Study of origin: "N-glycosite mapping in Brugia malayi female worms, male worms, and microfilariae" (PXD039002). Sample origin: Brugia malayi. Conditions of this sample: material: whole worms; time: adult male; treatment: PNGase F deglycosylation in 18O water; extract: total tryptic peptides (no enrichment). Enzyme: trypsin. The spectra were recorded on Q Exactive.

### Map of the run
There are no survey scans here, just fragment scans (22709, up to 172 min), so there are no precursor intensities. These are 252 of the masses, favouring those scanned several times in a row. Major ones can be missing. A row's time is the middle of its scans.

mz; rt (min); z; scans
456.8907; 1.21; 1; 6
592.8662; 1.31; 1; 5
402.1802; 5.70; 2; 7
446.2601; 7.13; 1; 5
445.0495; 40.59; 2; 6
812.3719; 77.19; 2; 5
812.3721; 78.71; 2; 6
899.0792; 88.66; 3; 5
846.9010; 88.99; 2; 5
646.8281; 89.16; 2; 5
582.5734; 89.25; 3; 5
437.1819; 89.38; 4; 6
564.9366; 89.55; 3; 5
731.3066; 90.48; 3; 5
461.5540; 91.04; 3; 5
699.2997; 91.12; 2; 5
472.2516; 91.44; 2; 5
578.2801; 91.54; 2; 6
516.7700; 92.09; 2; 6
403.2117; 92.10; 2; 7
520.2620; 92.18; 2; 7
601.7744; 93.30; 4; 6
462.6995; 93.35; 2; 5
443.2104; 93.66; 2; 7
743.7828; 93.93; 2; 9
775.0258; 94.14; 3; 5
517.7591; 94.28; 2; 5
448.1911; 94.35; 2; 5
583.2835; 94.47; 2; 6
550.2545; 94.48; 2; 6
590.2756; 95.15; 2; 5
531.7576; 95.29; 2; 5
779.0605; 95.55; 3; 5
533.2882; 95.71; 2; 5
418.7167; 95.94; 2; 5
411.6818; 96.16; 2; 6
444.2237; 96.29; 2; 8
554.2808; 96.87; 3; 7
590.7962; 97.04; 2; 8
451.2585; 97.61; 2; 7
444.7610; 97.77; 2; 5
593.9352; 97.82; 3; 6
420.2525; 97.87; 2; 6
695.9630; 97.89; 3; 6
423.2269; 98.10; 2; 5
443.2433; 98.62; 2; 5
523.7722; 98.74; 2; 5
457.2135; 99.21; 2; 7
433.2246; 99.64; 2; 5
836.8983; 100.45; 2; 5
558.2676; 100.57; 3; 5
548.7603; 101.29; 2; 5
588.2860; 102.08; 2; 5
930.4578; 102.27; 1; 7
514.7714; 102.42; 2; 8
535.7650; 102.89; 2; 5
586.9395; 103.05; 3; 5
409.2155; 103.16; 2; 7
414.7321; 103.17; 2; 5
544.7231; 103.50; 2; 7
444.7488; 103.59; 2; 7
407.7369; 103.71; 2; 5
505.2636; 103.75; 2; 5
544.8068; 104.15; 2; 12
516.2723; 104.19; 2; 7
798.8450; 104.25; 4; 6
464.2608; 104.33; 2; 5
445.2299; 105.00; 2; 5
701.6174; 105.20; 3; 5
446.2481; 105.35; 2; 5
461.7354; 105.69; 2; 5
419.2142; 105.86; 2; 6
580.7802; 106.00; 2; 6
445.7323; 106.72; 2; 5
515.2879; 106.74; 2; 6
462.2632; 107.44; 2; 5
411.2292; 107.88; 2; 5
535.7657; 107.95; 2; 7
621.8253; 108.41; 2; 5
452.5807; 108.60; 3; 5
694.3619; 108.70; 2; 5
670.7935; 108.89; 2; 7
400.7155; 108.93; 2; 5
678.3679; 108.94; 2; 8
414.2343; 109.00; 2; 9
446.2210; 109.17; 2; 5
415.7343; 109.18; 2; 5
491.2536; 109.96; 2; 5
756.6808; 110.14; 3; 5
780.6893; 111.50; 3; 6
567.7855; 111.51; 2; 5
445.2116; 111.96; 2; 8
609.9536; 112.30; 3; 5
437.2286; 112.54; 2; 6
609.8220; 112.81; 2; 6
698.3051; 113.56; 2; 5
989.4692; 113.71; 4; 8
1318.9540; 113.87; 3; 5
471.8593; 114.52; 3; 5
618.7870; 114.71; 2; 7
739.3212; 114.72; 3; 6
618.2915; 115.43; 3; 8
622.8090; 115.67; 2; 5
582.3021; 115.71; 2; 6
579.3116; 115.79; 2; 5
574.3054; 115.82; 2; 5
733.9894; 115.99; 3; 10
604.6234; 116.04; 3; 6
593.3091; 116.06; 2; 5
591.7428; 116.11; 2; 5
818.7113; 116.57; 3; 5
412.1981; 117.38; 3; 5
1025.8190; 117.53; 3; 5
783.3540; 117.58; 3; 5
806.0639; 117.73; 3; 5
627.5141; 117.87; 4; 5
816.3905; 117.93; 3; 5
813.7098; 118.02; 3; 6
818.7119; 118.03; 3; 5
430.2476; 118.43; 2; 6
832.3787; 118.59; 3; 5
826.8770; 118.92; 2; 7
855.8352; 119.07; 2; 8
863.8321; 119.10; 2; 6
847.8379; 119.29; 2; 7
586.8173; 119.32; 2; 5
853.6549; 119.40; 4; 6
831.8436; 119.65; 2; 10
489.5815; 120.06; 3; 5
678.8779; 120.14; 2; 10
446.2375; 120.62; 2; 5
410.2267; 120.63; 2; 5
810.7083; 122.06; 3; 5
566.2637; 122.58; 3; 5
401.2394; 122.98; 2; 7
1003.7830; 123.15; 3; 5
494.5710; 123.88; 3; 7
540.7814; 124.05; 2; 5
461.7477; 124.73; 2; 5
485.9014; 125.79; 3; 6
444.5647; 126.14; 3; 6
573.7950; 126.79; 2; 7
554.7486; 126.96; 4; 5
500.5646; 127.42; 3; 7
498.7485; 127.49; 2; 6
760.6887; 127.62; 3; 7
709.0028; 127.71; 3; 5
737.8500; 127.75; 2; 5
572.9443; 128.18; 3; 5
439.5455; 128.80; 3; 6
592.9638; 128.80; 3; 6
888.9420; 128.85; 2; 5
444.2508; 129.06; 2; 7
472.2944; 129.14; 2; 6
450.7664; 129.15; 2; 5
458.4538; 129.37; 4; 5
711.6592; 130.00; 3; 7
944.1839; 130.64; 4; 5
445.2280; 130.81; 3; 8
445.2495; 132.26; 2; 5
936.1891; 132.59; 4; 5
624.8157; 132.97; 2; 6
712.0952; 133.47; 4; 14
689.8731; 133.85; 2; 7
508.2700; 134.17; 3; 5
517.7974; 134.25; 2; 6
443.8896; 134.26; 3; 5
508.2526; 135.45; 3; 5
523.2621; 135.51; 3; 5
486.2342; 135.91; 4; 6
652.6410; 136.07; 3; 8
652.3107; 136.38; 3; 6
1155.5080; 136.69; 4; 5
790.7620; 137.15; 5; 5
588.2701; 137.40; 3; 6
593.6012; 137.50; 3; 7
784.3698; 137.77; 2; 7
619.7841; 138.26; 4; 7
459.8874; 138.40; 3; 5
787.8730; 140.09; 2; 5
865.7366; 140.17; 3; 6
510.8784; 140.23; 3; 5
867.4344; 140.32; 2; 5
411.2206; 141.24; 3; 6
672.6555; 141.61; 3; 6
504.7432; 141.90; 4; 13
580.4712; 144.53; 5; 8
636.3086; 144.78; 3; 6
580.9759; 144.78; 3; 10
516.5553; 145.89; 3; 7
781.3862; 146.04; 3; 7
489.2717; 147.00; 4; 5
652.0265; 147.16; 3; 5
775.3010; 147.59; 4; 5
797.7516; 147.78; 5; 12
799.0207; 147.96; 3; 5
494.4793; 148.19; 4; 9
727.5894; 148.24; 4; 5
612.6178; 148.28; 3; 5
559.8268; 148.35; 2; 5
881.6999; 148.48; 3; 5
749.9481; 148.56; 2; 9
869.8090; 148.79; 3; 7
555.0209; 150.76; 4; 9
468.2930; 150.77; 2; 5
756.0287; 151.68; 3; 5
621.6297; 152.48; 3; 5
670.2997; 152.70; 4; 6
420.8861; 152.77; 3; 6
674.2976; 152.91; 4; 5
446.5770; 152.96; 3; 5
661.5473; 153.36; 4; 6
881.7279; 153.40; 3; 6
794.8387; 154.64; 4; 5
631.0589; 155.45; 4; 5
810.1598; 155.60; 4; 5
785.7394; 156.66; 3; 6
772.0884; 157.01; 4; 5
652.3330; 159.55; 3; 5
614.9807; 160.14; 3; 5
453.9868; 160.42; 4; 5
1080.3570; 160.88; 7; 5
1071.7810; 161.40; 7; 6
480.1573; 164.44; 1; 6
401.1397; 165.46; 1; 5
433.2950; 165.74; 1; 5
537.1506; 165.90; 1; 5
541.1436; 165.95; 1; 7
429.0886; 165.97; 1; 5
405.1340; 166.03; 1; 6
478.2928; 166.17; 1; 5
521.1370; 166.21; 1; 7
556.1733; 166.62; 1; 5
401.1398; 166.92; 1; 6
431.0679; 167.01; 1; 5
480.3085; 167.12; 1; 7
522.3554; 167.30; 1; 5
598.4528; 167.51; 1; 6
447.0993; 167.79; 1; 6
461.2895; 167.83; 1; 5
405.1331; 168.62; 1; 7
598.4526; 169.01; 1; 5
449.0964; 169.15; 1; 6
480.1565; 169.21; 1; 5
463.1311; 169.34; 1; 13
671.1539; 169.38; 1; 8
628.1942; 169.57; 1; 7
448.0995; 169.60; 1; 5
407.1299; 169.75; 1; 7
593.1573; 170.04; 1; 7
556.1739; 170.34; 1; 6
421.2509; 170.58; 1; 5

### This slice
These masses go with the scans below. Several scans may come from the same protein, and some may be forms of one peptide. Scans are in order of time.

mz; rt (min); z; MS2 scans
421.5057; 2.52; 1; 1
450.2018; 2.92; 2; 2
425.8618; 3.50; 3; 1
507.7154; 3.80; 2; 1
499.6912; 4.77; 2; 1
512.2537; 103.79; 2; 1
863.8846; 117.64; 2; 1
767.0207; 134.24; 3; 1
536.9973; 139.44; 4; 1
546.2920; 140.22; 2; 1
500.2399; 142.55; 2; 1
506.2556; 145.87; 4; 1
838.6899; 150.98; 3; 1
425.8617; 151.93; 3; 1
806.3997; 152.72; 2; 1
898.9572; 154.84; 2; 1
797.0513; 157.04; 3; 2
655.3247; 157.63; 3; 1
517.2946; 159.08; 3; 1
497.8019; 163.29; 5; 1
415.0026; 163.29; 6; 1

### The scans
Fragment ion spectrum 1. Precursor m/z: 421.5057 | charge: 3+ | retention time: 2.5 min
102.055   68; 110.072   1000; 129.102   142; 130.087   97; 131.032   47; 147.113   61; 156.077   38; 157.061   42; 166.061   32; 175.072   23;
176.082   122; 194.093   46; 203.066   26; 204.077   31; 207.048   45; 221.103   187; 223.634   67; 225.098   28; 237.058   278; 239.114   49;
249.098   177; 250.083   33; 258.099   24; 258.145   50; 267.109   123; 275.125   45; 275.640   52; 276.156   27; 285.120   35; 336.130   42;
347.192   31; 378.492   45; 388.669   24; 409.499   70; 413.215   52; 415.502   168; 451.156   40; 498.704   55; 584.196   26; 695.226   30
Peak labels: 102.055 is a1, 110.072 is immonium H, 129.102 is y1-18, 130.087 is y1-17, 147.113 is y1, 175.072 is internal SD-28, 203.066 is internal SD, 225.098 is internal HS, 239.114 is a2, 249.098 is b2-18, 258.145 is y2-18, 267.109 is b2, 275.125 is internal HH, 275.640 is y4^2, 276.156 is y2, 336.130 is b3-18, 378.492 is y9^3, 388.669 is y6-18^2, 413.215 is y3, 415.502 is precursor-18^3, 451.156 is b4-18, 498.704 is y8^2, 695.226 is b6-18
Call: EHSDEDHHEK
Estimated probability: 99%
Source protein: BMA-NLP-16, isoform b (Bma-nlp-16, A0A1P6CHE5)

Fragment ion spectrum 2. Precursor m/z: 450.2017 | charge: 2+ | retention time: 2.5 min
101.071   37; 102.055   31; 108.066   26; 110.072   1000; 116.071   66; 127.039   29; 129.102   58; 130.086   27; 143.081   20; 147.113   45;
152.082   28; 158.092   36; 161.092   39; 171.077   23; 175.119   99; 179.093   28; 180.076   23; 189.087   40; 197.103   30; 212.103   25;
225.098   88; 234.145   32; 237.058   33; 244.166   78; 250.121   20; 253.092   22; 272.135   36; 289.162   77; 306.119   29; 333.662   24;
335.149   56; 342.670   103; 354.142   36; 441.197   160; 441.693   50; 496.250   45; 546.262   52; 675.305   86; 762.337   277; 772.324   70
Peak labels: 101.071 is immonium Q, 102.055 is immonium E, 110.072 is immonium H, 158.092 is y1-17, 175.119 is y1, 197.103 is a2, 225.098 is b2, 272.135 is y2-17, 289.162 is y2, 354.142 is b3, 441.197 is precursor-18^2, 441.693 is precursor-17^2, 546.262 is y4, 675.305 is y5, 762.337 is y6
Call: HSEQENR
Estimated probability: 98%
Source protein: BMA-NLP-16, isoform b (Bma-nlp-16, A0A1P6CHE5)

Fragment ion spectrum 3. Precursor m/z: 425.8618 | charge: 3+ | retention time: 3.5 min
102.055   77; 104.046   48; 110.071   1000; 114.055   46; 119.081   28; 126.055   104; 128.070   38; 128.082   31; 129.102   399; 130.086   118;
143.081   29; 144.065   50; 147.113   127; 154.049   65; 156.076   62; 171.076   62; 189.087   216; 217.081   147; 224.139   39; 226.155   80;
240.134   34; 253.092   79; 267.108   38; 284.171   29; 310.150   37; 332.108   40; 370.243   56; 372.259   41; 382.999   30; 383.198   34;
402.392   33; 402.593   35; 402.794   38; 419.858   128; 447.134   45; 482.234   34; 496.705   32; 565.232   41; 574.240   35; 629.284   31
Peak labels: 102.055 is immonium E, 110.071 is immonium H, 129.102 is y1-18, 130.086 is y1-17, 147.113 is y1, 189.087 is internal SE-28, 217.081 is internal SE, 253.092 is b2, 267.108 is internal EH, 284.171 is y2, 419.858 is precursor-18^3, 482.234 is internal KEHS, 496.705 is b8^2, 565.232 is b9^2, 629.284 is y5
Call: HDKEHSEEHK
Estimated probability: 90%
Source protein: BMA-NLP-16, isoform b (Bma-nlp-16, A0A1P6CHE5)

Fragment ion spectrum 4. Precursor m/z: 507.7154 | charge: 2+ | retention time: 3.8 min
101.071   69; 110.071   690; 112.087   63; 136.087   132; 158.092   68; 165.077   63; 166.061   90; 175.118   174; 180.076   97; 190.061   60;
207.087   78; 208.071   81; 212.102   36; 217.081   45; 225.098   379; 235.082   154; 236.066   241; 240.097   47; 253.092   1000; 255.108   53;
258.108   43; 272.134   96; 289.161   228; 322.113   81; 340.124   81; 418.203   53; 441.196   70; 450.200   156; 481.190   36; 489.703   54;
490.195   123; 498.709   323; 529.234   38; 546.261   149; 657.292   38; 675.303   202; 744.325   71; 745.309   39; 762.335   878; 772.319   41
Compared with scan 2, this peptide measures about 115.03 Da heavier. The peaks in common include scan 2's y1, y2, y4, y5 and y6. Shifted by that mass: that scan's b2 to 340.124 (b3 here).
Peak labels: 101.071 is immonium Q, 110.071 is immonium H, 112.087 is immonium R-17, 158.092 is y1-17, 175.118 is y1, 217.081 is internal SE, 225.098 is a2, 235.082 is b2-18, 240.097 is internal EQ-18, 253.092 is b2, 258.108 is internal EQ, 272.134 is y2-17, 289.161 is y2, 322.113 is b3-18, 340.124 is b3, 418.203 is y3, 441.196 is y7-18^2, 450.200 is y7^2, 498.709 is precursor-18^2, 529.234 is y4-17, 546.261 is y4, 657.292 is y5-18, 675.303 is y5, 744.325 is y6-18, 745.309 is y6-17, 762.335 is y6
Call: DHSEQENR
Estimated probability: 99%
Source protein: BMA-NLP-16, isoform b (Bma-nlp-16, A0A1P6CHE5)

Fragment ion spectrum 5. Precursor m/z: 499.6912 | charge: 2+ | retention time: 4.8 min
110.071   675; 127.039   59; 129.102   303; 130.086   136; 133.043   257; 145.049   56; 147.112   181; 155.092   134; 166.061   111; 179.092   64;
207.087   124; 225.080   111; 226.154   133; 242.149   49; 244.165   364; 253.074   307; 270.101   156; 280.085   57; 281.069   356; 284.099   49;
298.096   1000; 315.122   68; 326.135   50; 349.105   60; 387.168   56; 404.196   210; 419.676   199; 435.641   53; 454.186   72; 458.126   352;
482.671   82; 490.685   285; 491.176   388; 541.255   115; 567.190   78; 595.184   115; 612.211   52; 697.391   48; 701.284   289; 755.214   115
Peak labels: 110.071 is immonium H, 129.102 is y1-18, 130.086 is y1-17, 133.043 is a1, 147.112 is y1, 226.154 is y2-18, 244.165 is y2, 270.101 is a2, 280.085 is b2-18, 298.096 is b2, 387.168 is y3-17, 404.196 is y3, 419.676 is y6^2, 458.126 is b3, 490.685 is precursor-18^2, 491.176 is precursor-17^2, 541.255 is y4, 567.190 is a4, 595.184 is b4, 701.284 is y5, 755.214 is b5
Call: C[Carbamidomethyl]HC[Carbamidomethyl]HC[Carbamidomethyl]PK
Estimated probability: 99%
Source protein: BMA-NLP-16, isoform b (Bma-nlp-16, A0A1P6CHE5)

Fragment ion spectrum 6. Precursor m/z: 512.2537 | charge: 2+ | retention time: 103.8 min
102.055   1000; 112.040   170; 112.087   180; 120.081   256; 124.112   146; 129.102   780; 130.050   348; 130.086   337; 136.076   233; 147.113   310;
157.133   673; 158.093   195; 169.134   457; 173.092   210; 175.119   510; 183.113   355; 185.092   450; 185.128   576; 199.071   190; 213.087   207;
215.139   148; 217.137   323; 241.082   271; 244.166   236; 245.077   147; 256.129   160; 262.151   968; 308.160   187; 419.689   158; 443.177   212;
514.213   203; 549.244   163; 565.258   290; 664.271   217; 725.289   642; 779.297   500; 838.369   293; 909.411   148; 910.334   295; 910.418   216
Peak labels: 112.087 is immonium R-17, 157.133 is a2, 158.093 is y1-17, 175.119 is y1, 185.128 is b2, 262.151 is y2, 419.689 is y7^2, 565.258 is y5, 725.289 is y6, 838.369 is y7, 909.411 is y8, 910.418 is y8 13C
Call: IAIC[Carbamidomethyl]TSDSR via the M+1 peak
Estimated probability: 99%
Source protein: Bm4099 (Bm4099, A0A0K0JD72)

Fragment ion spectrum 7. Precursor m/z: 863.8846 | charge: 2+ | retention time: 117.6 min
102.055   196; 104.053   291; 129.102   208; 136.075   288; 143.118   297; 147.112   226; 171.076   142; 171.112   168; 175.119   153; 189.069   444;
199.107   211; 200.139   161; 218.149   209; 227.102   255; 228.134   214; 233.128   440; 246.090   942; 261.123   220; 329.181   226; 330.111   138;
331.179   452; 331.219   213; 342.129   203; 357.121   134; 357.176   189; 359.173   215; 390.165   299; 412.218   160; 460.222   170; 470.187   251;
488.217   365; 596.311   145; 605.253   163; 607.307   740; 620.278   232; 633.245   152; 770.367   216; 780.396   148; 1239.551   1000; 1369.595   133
Peak labels: 102.055 is immonium E, 104.053 is immonium M, 129.102 is y1-18, 136.075 is immonium Y, 143.118 is internal GL-28, 147.112 is y1, 171.112 is internal GL, 189.069 is b2, 199.107 is internal EP-28, 200.139 is y2-18, 218.149 is y2, 227.102 is internal EP, 228.134 is internal GGL, 233.128 is internal YP-28, 246.090 is b3, 261.123 is internal YP, 329.181 is y3-18, 331.179 is a4, 342.129 is internal PED, 357.176 is internal GGLE, 359.173 is b4, 390.165 is internal PYE, 460.222 is a5, 470.187 is internal PEDQ, 488.217 is b5, 607.307 is y5, 620.278 is y10^2, 633.245 is internal PEDQY, 770.367 is y6, 1239.551 is y10
Call: MGGLEPEDQYPYEAK
Estimated probability: 99%
Source protein: BMA-TAG-196 (Bma-tag-196, A0A0J9XKB3)

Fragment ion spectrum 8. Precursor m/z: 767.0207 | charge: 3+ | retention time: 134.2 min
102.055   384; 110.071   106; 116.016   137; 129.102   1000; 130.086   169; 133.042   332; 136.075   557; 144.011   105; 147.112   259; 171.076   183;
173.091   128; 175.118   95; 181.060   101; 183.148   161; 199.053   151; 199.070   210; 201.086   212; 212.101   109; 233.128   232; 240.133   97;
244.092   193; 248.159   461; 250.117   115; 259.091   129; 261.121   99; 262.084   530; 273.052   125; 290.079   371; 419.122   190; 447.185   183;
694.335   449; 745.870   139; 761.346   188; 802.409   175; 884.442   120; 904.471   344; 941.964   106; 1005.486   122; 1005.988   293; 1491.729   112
Peak labels: 102.055 is immonium E, 129.102 is y1-18, 130.086 is y1-17, 133.042 is a1, 136.075 is immonium Y, 147.112 is y1, 173.091 is y3-18^2, 201.086 is internal AE, 233.128 is internal PY-28, 244.092 is internal EN, 248.159 is y2, 259.091 is internal EE, 261.121 is internal PY, 262.084 is a2, 290.079 is b2, 419.122 is b3, 447.185 is internal PYAD, 694.335 is y6, 745.870 is y13^2, 761.346 is precursor-17^3, 802.409 is y14^2, 904.471 is y8, 1005.486 is y17^2
Call: C[Carbamidomethyl]EENYIAEEEKPLPYADTK
Estimated probability: 90%
Source protein: CX domain-containing protein (Bm12733, A0A4E9F248)

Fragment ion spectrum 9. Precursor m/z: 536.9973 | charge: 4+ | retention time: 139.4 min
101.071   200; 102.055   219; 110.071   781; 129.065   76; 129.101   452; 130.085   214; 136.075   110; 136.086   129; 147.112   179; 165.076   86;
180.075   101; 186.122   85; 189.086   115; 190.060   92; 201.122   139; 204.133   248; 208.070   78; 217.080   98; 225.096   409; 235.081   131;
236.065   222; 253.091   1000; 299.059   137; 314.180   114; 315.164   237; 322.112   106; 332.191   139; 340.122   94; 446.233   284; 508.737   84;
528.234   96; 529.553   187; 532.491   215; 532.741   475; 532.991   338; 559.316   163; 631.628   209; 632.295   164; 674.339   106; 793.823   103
Peak labels: 101.071 is immonium Q, 102.055 is immonium E, 110.071 is immonium H, 129.101 is y1-18, 130.085 is y1-17, 147.112 is y1, 186.122 is y2-18, 189.086 is internal SE-28, 204.133 is y2, 217.080 is internal SE, 225.096 is a2, 235.081 is b2-18, 253.091 is b2, 314.180 is y3-18, 315.164 is y3-17, 322.112 is b3-18, 332.191 is y3, 340.122 is b3, 446.233 is y4, 559.316 is y5, 674.339 is y6
Call: DHSEQENRKN[Deamidated]ETDINQGK via the M+2 peak
Estimated probability: 45%
Alternatives: DHSEQEN[Deamidated]RKNETDINQGK via the M+2 peak (35%); DHSEQ[Deamidated]ENRKNETDINQGK via the M+2 peak (10%)
Source protein: BMA-NLP-16, isoform b (Bma-nlp-16, A0A1P6CHE5)

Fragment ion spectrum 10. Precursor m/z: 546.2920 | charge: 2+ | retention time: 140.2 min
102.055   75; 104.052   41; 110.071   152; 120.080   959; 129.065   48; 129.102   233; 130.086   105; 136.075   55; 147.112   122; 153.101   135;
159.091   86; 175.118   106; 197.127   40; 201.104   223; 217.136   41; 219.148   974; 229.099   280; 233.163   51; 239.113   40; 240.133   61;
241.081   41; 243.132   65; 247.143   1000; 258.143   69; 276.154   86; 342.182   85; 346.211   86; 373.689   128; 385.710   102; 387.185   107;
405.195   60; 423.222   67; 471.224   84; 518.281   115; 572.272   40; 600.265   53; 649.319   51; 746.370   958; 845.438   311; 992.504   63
Peak labels: 102.055 is immonium E, 104.052 is immonium M, 120.080 is immonium F, 129.102 is y1-18, 130.086 is y1-17, 147.112 is y1, 197.127 is internal VP, 201.104 is internal PM-28, 219.148 is a2, 229.099 is internal PM, 243.132 is internal LE, 247.143 is b2, 258.143 is y2-18, 276.154 is y2, 342.182 is internal PML, 346.211 is b3, 373.689 is y6^2, 387.185 is y3-18, 405.195 is y3, 423.222 is y7^2, 471.224 is internal PMLE, 518.281 is y4, 600.265 is internal PMLEE, 649.319 is y5, 746.370 is y6, 845.438 is y7, 992.504 is y8
Call: VFVPMLEEK
Estimated probability: 99%
Source protein: Bm5748 (Bm5748, A0A0H5SBU6)

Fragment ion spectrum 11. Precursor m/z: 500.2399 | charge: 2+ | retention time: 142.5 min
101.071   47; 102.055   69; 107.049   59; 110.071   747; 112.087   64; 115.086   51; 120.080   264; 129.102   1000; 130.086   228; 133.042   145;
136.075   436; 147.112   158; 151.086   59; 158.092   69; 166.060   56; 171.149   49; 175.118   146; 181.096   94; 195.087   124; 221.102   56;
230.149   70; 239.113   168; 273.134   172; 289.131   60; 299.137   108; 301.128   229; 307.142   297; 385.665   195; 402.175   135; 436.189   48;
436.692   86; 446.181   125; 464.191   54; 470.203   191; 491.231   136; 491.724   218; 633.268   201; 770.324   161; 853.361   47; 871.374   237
Peak labels: 110.071 is immonium H, 129.102 is y1-18, 130.086 is y1-17, 133.042 is immonium C(cam), 136.075 is immonium Y, 147.112 is y1, 221.102 is internal TH-18, 230.149 is b2, 239.113 is internal TH, 273.134 is internal HY-28, 289.131 is y2-18, 301.128 is internal HY, 307.142 is y2, 385.665 is y5^2, 402.175 is internal THY, 436.189 is y6^2, 464.191 is internal HYY, 470.203 is y3, 491.231 is precursor-18^2, 491.724 is precursor-17^2, 633.268 is y4, 770.324 is y5, 853.361 is b6, 871.374 is y6
Call: KTHYYC[Carbamidomethyl]K
Estimated probability: 99%
Source protein: BMA-NLP-16, isoform b (Bma-nlp-16, A0A1P6CHE5)

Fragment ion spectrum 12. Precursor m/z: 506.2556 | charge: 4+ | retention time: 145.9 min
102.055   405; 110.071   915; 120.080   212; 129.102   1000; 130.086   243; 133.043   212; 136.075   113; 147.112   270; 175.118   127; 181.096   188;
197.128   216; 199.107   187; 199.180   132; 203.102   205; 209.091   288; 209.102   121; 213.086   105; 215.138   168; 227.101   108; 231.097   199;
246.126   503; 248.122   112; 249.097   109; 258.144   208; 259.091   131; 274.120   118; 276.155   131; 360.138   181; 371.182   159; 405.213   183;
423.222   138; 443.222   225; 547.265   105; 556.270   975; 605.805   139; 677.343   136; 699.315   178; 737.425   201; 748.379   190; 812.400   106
Peak labels: 102.055 is a1, 110.071 is immonium H, 129.102 is y1-18, 130.086 is y1-17, 147.112 is y1, 197.128 is internal VP, 199.107 is a2, 203.102 is y3^2, 209.091 is b2-18, 209.102 is internal HA, 213.086 is internal TE-18, 215.138 is internal IT, 227.101 is b2, 231.097 is internal TE, 258.144 is y2-18, 259.091 is internal EE, 276.155 is y2, 360.138 is internal TEE, 371.182 is y10^3, 423.222 is b4-18, 443.222 is y8^2, 547.265 is y10-18^2, 556.270 is y10^2, 605.805 is y11^2, 677.343 is y6, 699.315 is b6, 748.379 is y7, 812.400 is b7
Call: EPITEEIVPEHAGSKEEK
Estimated probability: 99%
Source protein: Bm5748 (Bm5748, A0A0H5SBU6)

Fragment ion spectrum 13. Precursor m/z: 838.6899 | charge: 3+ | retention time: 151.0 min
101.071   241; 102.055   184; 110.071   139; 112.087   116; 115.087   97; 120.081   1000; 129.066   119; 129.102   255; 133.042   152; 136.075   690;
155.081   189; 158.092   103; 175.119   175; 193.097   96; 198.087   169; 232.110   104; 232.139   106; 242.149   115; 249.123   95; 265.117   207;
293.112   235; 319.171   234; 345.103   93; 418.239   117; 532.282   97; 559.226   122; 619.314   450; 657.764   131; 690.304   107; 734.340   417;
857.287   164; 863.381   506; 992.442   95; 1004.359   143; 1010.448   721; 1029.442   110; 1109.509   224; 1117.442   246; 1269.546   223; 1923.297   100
Peak labels: 101.071 is immonium Q, 102.055 is immonium E, 112.087 is immonium R-17, 120.081 is immonium F, 133.042 is immonium C(cam), 136.075 is immonium Y, 158.092 is y1-17, 175.119 is y1, 232.139 is y2, 242.149 is internal IQ, 265.117 is a2, 293.112 is b2, 319.171 is y3, 345.103 is internal DND, 418.239 is y4, 532.282 is y5, 619.314 is y6, 690.304 is y12-18^2, 734.340 is y7, 857.287 is b7, 863.381 is y8, 992.442 is y9-18, 1004.359 is b8, 1010.448 is y9, 1109.509 is y10, 1117.442 is b9, 1269.546 is y11
Call: YEGYDNDFIQC[Carbamidomethyl]VFEDSNVSGR
Estimated probability: 99%
Source protein: CX domain-containing protein (Bm12733, A0A4E9F248)

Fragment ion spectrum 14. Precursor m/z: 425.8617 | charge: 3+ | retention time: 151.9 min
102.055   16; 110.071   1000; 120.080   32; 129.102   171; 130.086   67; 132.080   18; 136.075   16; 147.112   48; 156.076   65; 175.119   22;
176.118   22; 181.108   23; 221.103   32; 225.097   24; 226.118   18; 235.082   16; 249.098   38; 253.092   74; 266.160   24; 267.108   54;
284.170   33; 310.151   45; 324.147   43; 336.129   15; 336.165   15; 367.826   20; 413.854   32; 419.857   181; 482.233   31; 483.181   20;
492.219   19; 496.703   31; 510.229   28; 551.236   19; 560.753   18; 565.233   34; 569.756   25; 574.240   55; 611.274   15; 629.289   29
The same precursor as scan 3, but 148 min later. Recurring here: that scan's b2, b8^2, b9^2, y1, y2 and y5.
Peak labels: 102.055 is immonium E, 110.071 is immonium H, 129.102 is y1-18, 130.086 is y1-17, 147.112 is y1, 225.097 is a2, 235.082 is b2-18, 249.098 is internal EH-18, 253.092 is b2, 266.160 is y2-18, 267.108 is internal EH, 284.170 is y2, 324.147 is b5^2, 419.857 is precursor-18^3, 482.233 is a4, 483.181 is internal EHSE, 492.219 is b4-18, 496.703 is b8^2, 510.229 is b4, 560.753 is y9-18^2, 565.233 is b9^2, 569.756 is y9^2, 611.274 is y5-18, 629.289 is y5
Call: HDKEHSEEHK
Estimated probability: 99%
Source protein: BMA-NLP-16, isoform b (Bma-nlp-16, A0A1P6CHE5)

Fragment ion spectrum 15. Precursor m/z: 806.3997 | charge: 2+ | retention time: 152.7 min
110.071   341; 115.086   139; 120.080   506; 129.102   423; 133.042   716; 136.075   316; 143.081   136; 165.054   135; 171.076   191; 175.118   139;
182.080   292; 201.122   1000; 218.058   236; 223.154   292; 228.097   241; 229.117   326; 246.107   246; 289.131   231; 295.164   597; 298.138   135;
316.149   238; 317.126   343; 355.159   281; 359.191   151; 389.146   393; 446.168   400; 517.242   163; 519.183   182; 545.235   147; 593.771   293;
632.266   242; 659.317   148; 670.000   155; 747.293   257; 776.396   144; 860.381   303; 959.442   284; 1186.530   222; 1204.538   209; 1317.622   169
Peak labels: 133.042 is immonium C(cam), 136.075 is immonium Y, 182.080 is y1, 201.122 is a2, 218.058 is internal C[Carbamidomethyl]G, 228.097 is internal SSA-18, 229.117 is b2, 246.107 is internal SSA, 295.164 is y2, 298.138 is internal SDL-18, 316.149 is internal SDL, 317.126 is internal C[Carbamidomethyl]GV, 359.191 is internal SSAI, 389.146 is b3, 446.168 is b4, 517.242 is a5, 545.235 is b5, 632.266 is b6, 747.293 is b7, 860.381 is b8, 959.442 is b9, 1186.530 is b12-18, 1204.538 is b12, 1317.622 is b13
Call: DIC[Carbamidomethyl]GVSDLVSSAIIY
Estimated probability: 99%
Source protein: BMA-TAG-196 (Bma-tag-196, A0A0J9XKB3)

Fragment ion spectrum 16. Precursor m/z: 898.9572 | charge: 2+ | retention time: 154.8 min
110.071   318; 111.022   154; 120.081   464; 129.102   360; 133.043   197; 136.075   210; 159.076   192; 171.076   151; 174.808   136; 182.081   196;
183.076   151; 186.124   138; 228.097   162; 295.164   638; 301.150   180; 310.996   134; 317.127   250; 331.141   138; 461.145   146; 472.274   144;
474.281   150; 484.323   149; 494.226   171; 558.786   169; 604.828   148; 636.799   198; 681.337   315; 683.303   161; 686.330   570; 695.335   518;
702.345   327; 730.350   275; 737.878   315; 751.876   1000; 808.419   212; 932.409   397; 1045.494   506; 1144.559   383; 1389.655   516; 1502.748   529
Relative to scan 15, this peptide measures about 185.11 Da heavier. Recurring here: scan 15's y1 and y2. Shifted by that mass: that scan's b5 to 730.350 (b7 here), b7 to 932.409 (b9 here), b8 to 1045.494 (b10 here), b9 to 1144.559 (b11 here), b12 to 1389.655 (b14 here).
Peak labels: 133.043 is immonium C(cam), 136.075 is immonium Y, 159.076 is internal SA, 182.081 is y1, 186.124 is b2, 295.164 is y2, 301.150 is b3, 317.127 is internal C[Carbamidomethyl]GV, 331.141 is internal IC[Carbamidomethyl]G, 686.330 is b14-18^2, 695.335 is b14^2, 730.350 is b7, 751.876 is b15^2, 808.419 is b16^2, 932.409 is b9, 1045.494 is b10, 1144.559 is b11, 1389.655 is b14, 1502.748 is b15
Call: GKDIC[Carbamidomethyl]GVSDLVSSAIIY
Estimated probability: 99%
Source protein: BMA-TAG-196 (Bma-tag-196, A0A0J9XKB3)

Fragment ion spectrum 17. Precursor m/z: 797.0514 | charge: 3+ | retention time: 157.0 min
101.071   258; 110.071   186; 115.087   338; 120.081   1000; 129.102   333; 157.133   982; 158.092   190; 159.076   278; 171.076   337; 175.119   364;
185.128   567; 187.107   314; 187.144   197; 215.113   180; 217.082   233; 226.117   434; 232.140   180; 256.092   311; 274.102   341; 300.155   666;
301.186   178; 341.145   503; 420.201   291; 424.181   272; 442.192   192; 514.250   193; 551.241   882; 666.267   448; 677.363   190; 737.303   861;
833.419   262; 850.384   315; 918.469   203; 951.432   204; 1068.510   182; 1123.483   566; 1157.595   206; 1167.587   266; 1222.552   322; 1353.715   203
Peak labels: 101.071 is immonium Q, 157.133 is a2, 158.092 is y1-17, 175.119 is y1, 185.128 is b2, 215.113 is y2-17, 217.082 is internal DT, 226.117 is internal PQ, 232.140 is y2, 256.092 is internal GDT-18, 274.102 is internal GDT, 300.155 is b3, 341.145 is internal DPQ, 420.201 is y4, 442.192 is internal PQDT, 514.250 is b5, 551.241 is y5, 666.267 is y6, 737.303 is y7, 850.384 is y8, 951.432 is y9, 1068.510 is b10, 1123.483 is y11, 1167.587 is b11, 1222.552 is y12
Call: ALDVDPQDTLVVGDTLADMGMGR
Estimated probability: 99%
Source protein: Bm4099 (Bm4099, A0A0K0JD72)

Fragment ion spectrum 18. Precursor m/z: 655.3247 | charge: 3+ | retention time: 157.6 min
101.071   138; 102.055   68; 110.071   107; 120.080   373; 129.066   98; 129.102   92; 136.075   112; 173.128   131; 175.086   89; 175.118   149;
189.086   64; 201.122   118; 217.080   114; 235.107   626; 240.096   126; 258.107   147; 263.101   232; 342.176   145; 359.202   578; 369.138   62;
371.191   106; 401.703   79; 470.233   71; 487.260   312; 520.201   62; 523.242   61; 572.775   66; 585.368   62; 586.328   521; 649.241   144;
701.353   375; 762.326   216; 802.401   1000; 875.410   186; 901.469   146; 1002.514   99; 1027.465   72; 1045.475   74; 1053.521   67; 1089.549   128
Peak labels: 101.071 is immonium Q, 102.055 is immonium E, 120.080 is immonium F, 173.128 is internal LS-28, 175.118 is y1, 189.086 is internal ST, 201.122 is internal LS, 217.080 is internal TD, 235.107 is a2, 240.096 is internal EQ-18, 258.107 is internal EQ, 263.101 is b2, 342.176 is y3-17, 359.202 is y3, 371.191 is internal QEL, 401.703 is y7^2, 470.233 is y4-17, 487.260 is y4, 520.201 is b4, 586.328 is y5, 649.241 is b5, 701.353 is y6, 762.326 is b6, 802.401 is y7, 875.410 is b7, 901.469 is y8, 1002.514 is y9, 1045.475 is b9-18, 1089.549 is y10
Call: DFEQELLSTVTDVQPSR
Estimated probability: 99%
Source protein: Bm5748 (Bm5748, A0A0H5SBU6)

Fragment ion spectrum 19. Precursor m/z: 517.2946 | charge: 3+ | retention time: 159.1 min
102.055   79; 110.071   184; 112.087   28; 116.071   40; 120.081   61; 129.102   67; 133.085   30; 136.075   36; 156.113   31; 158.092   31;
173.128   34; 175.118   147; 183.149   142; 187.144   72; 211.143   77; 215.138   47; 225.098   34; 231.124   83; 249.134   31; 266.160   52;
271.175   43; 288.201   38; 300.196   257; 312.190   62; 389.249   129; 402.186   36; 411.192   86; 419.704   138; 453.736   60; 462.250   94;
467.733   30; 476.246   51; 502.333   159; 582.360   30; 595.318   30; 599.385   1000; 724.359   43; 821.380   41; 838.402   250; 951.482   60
Peak labels: 102.055 is immonium E, 110.071 is immonium H, 112.087 is immonium R-17, 158.092 is y1-17, 175.118 is y1, 183.149 is internal IP-28, 187.144 is internal LT-28, 211.143 is internal IP, 215.138 is internal LT, 225.098 is internal HS, 249.134 is b2-17, 266.160 is b2, 271.175 is y2-17, 288.201 is y2, 300.196 is y5^2, 312.190 is internal PLT, 389.249 is y3, 411.192 is b7-17^2, 419.704 is b7^2, 467.733 is b8-17^2, 476.246 is b8^2, 502.333 is y4, 582.360 is y5-17, 595.318 is b5, 599.385 is y5, 724.359 is b6, 821.380 is b7-17, 838.402 is b7, 951.482 is b8
Call: KHSLEENIPLTLR
Estimated probability: 99%
Source protein: Bm5748 (Bm5748, A0A0H5SBU6)

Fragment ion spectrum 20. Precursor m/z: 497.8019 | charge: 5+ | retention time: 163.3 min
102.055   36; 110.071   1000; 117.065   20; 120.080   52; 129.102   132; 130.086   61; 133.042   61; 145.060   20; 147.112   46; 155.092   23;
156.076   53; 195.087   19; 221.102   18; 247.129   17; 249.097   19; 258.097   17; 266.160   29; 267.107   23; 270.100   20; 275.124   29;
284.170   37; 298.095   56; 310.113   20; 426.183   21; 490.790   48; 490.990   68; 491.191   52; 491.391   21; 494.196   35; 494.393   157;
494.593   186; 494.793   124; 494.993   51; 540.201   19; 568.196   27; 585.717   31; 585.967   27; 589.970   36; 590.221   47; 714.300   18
Peak labels: 102.055 is immonium E, 110.071 is immonium H, 117.065 is internal GS-28, 120.080 is immonium F, 129.102 is y1-18, 130.086 is y1-17, 133.042 is immonium C(cam), 145.060 is internal GS, 147.112 is y1, 195.087 is internal HG, 247.129 is internal HH-28, 249.097 is internal EH-18, 266.160 is y2-18, 267.107 is internal EH, 270.100 is internal HC[Carbamidomethyl]-28, 275.124 is internal HH, 284.170 is y2, 298.095 is internal HC[Carbamidomethyl], 310.113 is internal HGD, 426.183 is y7^2, 494.196 is precursor-18^5, 494.393 is precursor-17^5, 494.593 is precursor-17^5 13C, 494.793 is precursor-17^5 13C2, 494.993 is precursor-17^5 13C3, 714.300 is y6
Call: KGSGEHC[Carbamidomethyl]HC[Carbamidomethyl]FC[Carbamidomethyl]HHHGDEEHK
Estimated probability: 60%
Source protein: BMA-NLP-16, isoform b (Bma-nlp-16, A0A1P6CHE5), if the peptide is right

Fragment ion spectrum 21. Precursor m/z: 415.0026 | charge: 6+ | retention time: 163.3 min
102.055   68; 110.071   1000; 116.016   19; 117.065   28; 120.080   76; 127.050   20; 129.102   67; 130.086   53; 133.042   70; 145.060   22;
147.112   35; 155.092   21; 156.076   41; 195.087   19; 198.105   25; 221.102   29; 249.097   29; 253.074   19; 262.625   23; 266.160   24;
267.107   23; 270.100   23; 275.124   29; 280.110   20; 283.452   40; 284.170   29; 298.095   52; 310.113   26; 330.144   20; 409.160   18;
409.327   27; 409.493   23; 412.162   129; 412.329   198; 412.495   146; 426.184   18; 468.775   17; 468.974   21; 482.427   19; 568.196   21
Peak labels: 102.055 is immonium E, 110.071 is immonium H, 117.065 is internal GS-28, 120.080 is immonium F, 127.050 is internal GS-18, 129.102 is y1-18, 130.086 is y1-17, 133.042 is immonium C(cam), 145.060 is internal GS, 147.112 is y1, 195.087 is internal HG, 198.105 is y3-18^2, 249.097 is internal EH-18, 262.625 is y4-18^2, 266.160 is y2-18, 267.107 is internal EH, 270.100 is internal HC[Carbamidomethyl]-28, 275.124 is internal HH, 284.170 is y2, 298.095 is internal HC[Carbamidomethyl], 310.113 is internal HGD, 330.144 is y8^3, 412.162 is precursor-17^6, 412.329 is precursor-17^6 13C, 412.495 is precursor-17^6 13C2, 426.184 is y7^2
Call: KGSGEHC[Carbamidomethyl]HC[Carbamidomethyl]FC[Carbamidomethyl]HHHGDEEHK
Estimated probability: 60%
Source protein: BMA-NLP-16, isoform b (Bma-nlp-16, A0A1P6CHE5), if the peptide is right

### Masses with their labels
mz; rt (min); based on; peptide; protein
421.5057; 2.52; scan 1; EHSDEDHHEK; Bma-nlp-16
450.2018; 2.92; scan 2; HSEQENR; Bma-nlp-16
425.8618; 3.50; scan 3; HDKEHSEEHK; Bma-nlp-16
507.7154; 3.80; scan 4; DHSEQENR; Bma-nlp-16
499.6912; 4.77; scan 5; C[Carbamidomethyl]HC[Carbamidomethyl]HC[Carbamidomethyl]PK; Bma-nlp-16
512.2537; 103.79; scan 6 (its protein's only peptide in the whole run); IAIC[Carbamidomethyl]TSDSR via the M+1 peak; Bm4099 (A0A0K0JD72) (rests on one peptide)
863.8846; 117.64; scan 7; MGGLEPEDQYPYEAK; Bma-tag-196
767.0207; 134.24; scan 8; C[Carbamidomethyl]EENYIAEEEKPLPYADTK; CX domain-containing protein (A0A4E9F248)
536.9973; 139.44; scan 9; DHSEQENRKN[Deamidated]ETDINQGK via the M+2 peak (uncertain); Bma-nlp-16
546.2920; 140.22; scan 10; VFVPMLEEK; Bm5748 (A0A0H5SBU6)
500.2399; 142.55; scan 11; KTHYYC[Carbamidomethyl]K; Bma-nlp-16
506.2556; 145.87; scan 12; EPITEEIVPEHAGSKEEK; Bm5748 (A0A0H5SBU6)
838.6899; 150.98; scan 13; YEGYDNDFIQC[Carbamidomethyl]VFEDSNVSGR; CX domain-containing protein (A0A4E9F248)
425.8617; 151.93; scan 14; HDKEHSEEHK; Bma-nlp-16
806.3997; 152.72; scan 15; DIC[Carbamidomethyl]GVSDLVSSAIIY; Bma-tag-196
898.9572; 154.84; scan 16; GKDIC[Carbamidomethyl]GVSDLVSSAIIY; Bma-tag-196
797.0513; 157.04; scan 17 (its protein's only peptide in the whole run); ALDVDPQDTLVVGDTLADMGMGR; Bm4099 (A0A0K0JD72) (rests on one peptide)
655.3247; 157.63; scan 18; DFEQELLSTVTDVQPSR; Bm5748 (A0A0H5SBU6)
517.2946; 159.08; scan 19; KHSLEENIPLTLR; Bm5748 (A0A0H5SBU6)
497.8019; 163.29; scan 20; KGSGEHC[Carbamidomethyl]HC[Carbamidomethyl]FC[Carbamidomethyl]HHHGDEEHK (uncertain); Bma-nlp-16, if the peptide is right
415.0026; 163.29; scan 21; KGSGEHC[Carbamidomethyl]HC[Carbamidomethyl]FC[Carbamidomethyl]HHHGDEEHK (uncertain); Bma-nlp-16, if the peptide is right

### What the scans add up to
- Scans 1, 2, 3, 4, 5, 9, 11 and 14: 7 peptides of BMA-NLP-16, isoform b (Bma-nlp-16, A0A1P6CHE5). These scans cover residues 32-49, 81-97, 150-156 and 199-208 of its 230 residues. Scans 20 and 21 may belong here too.
- Scans 6 and 17: 2 peptides of Bm4099 (Bm4099, A0A0K0JD72). These scans cover residues 190-198 and 240-262 of its 309 residues.
- Scans 7, 15 and 16: 3 peptides of BMA-TAG-196 (Bma-tag-196, A0A0J9XKB3). These scans cover residues 331-345 and 451-467 of its 467 residues.
- Scans 8 and 13: 2 peptides of CX domain-containing protein (Bm12733, A0A4E9F248). These scans cover residues 14-34 and 266-284 of its 287 residues.
- Scans 10, 12, 18 and 19: 4 peptides of Bm5748 (Bm5748, A0A0H5SBU6). These scans cover residues 683-691, 741-758, 787-803 and 912-924 of its 1203 residues.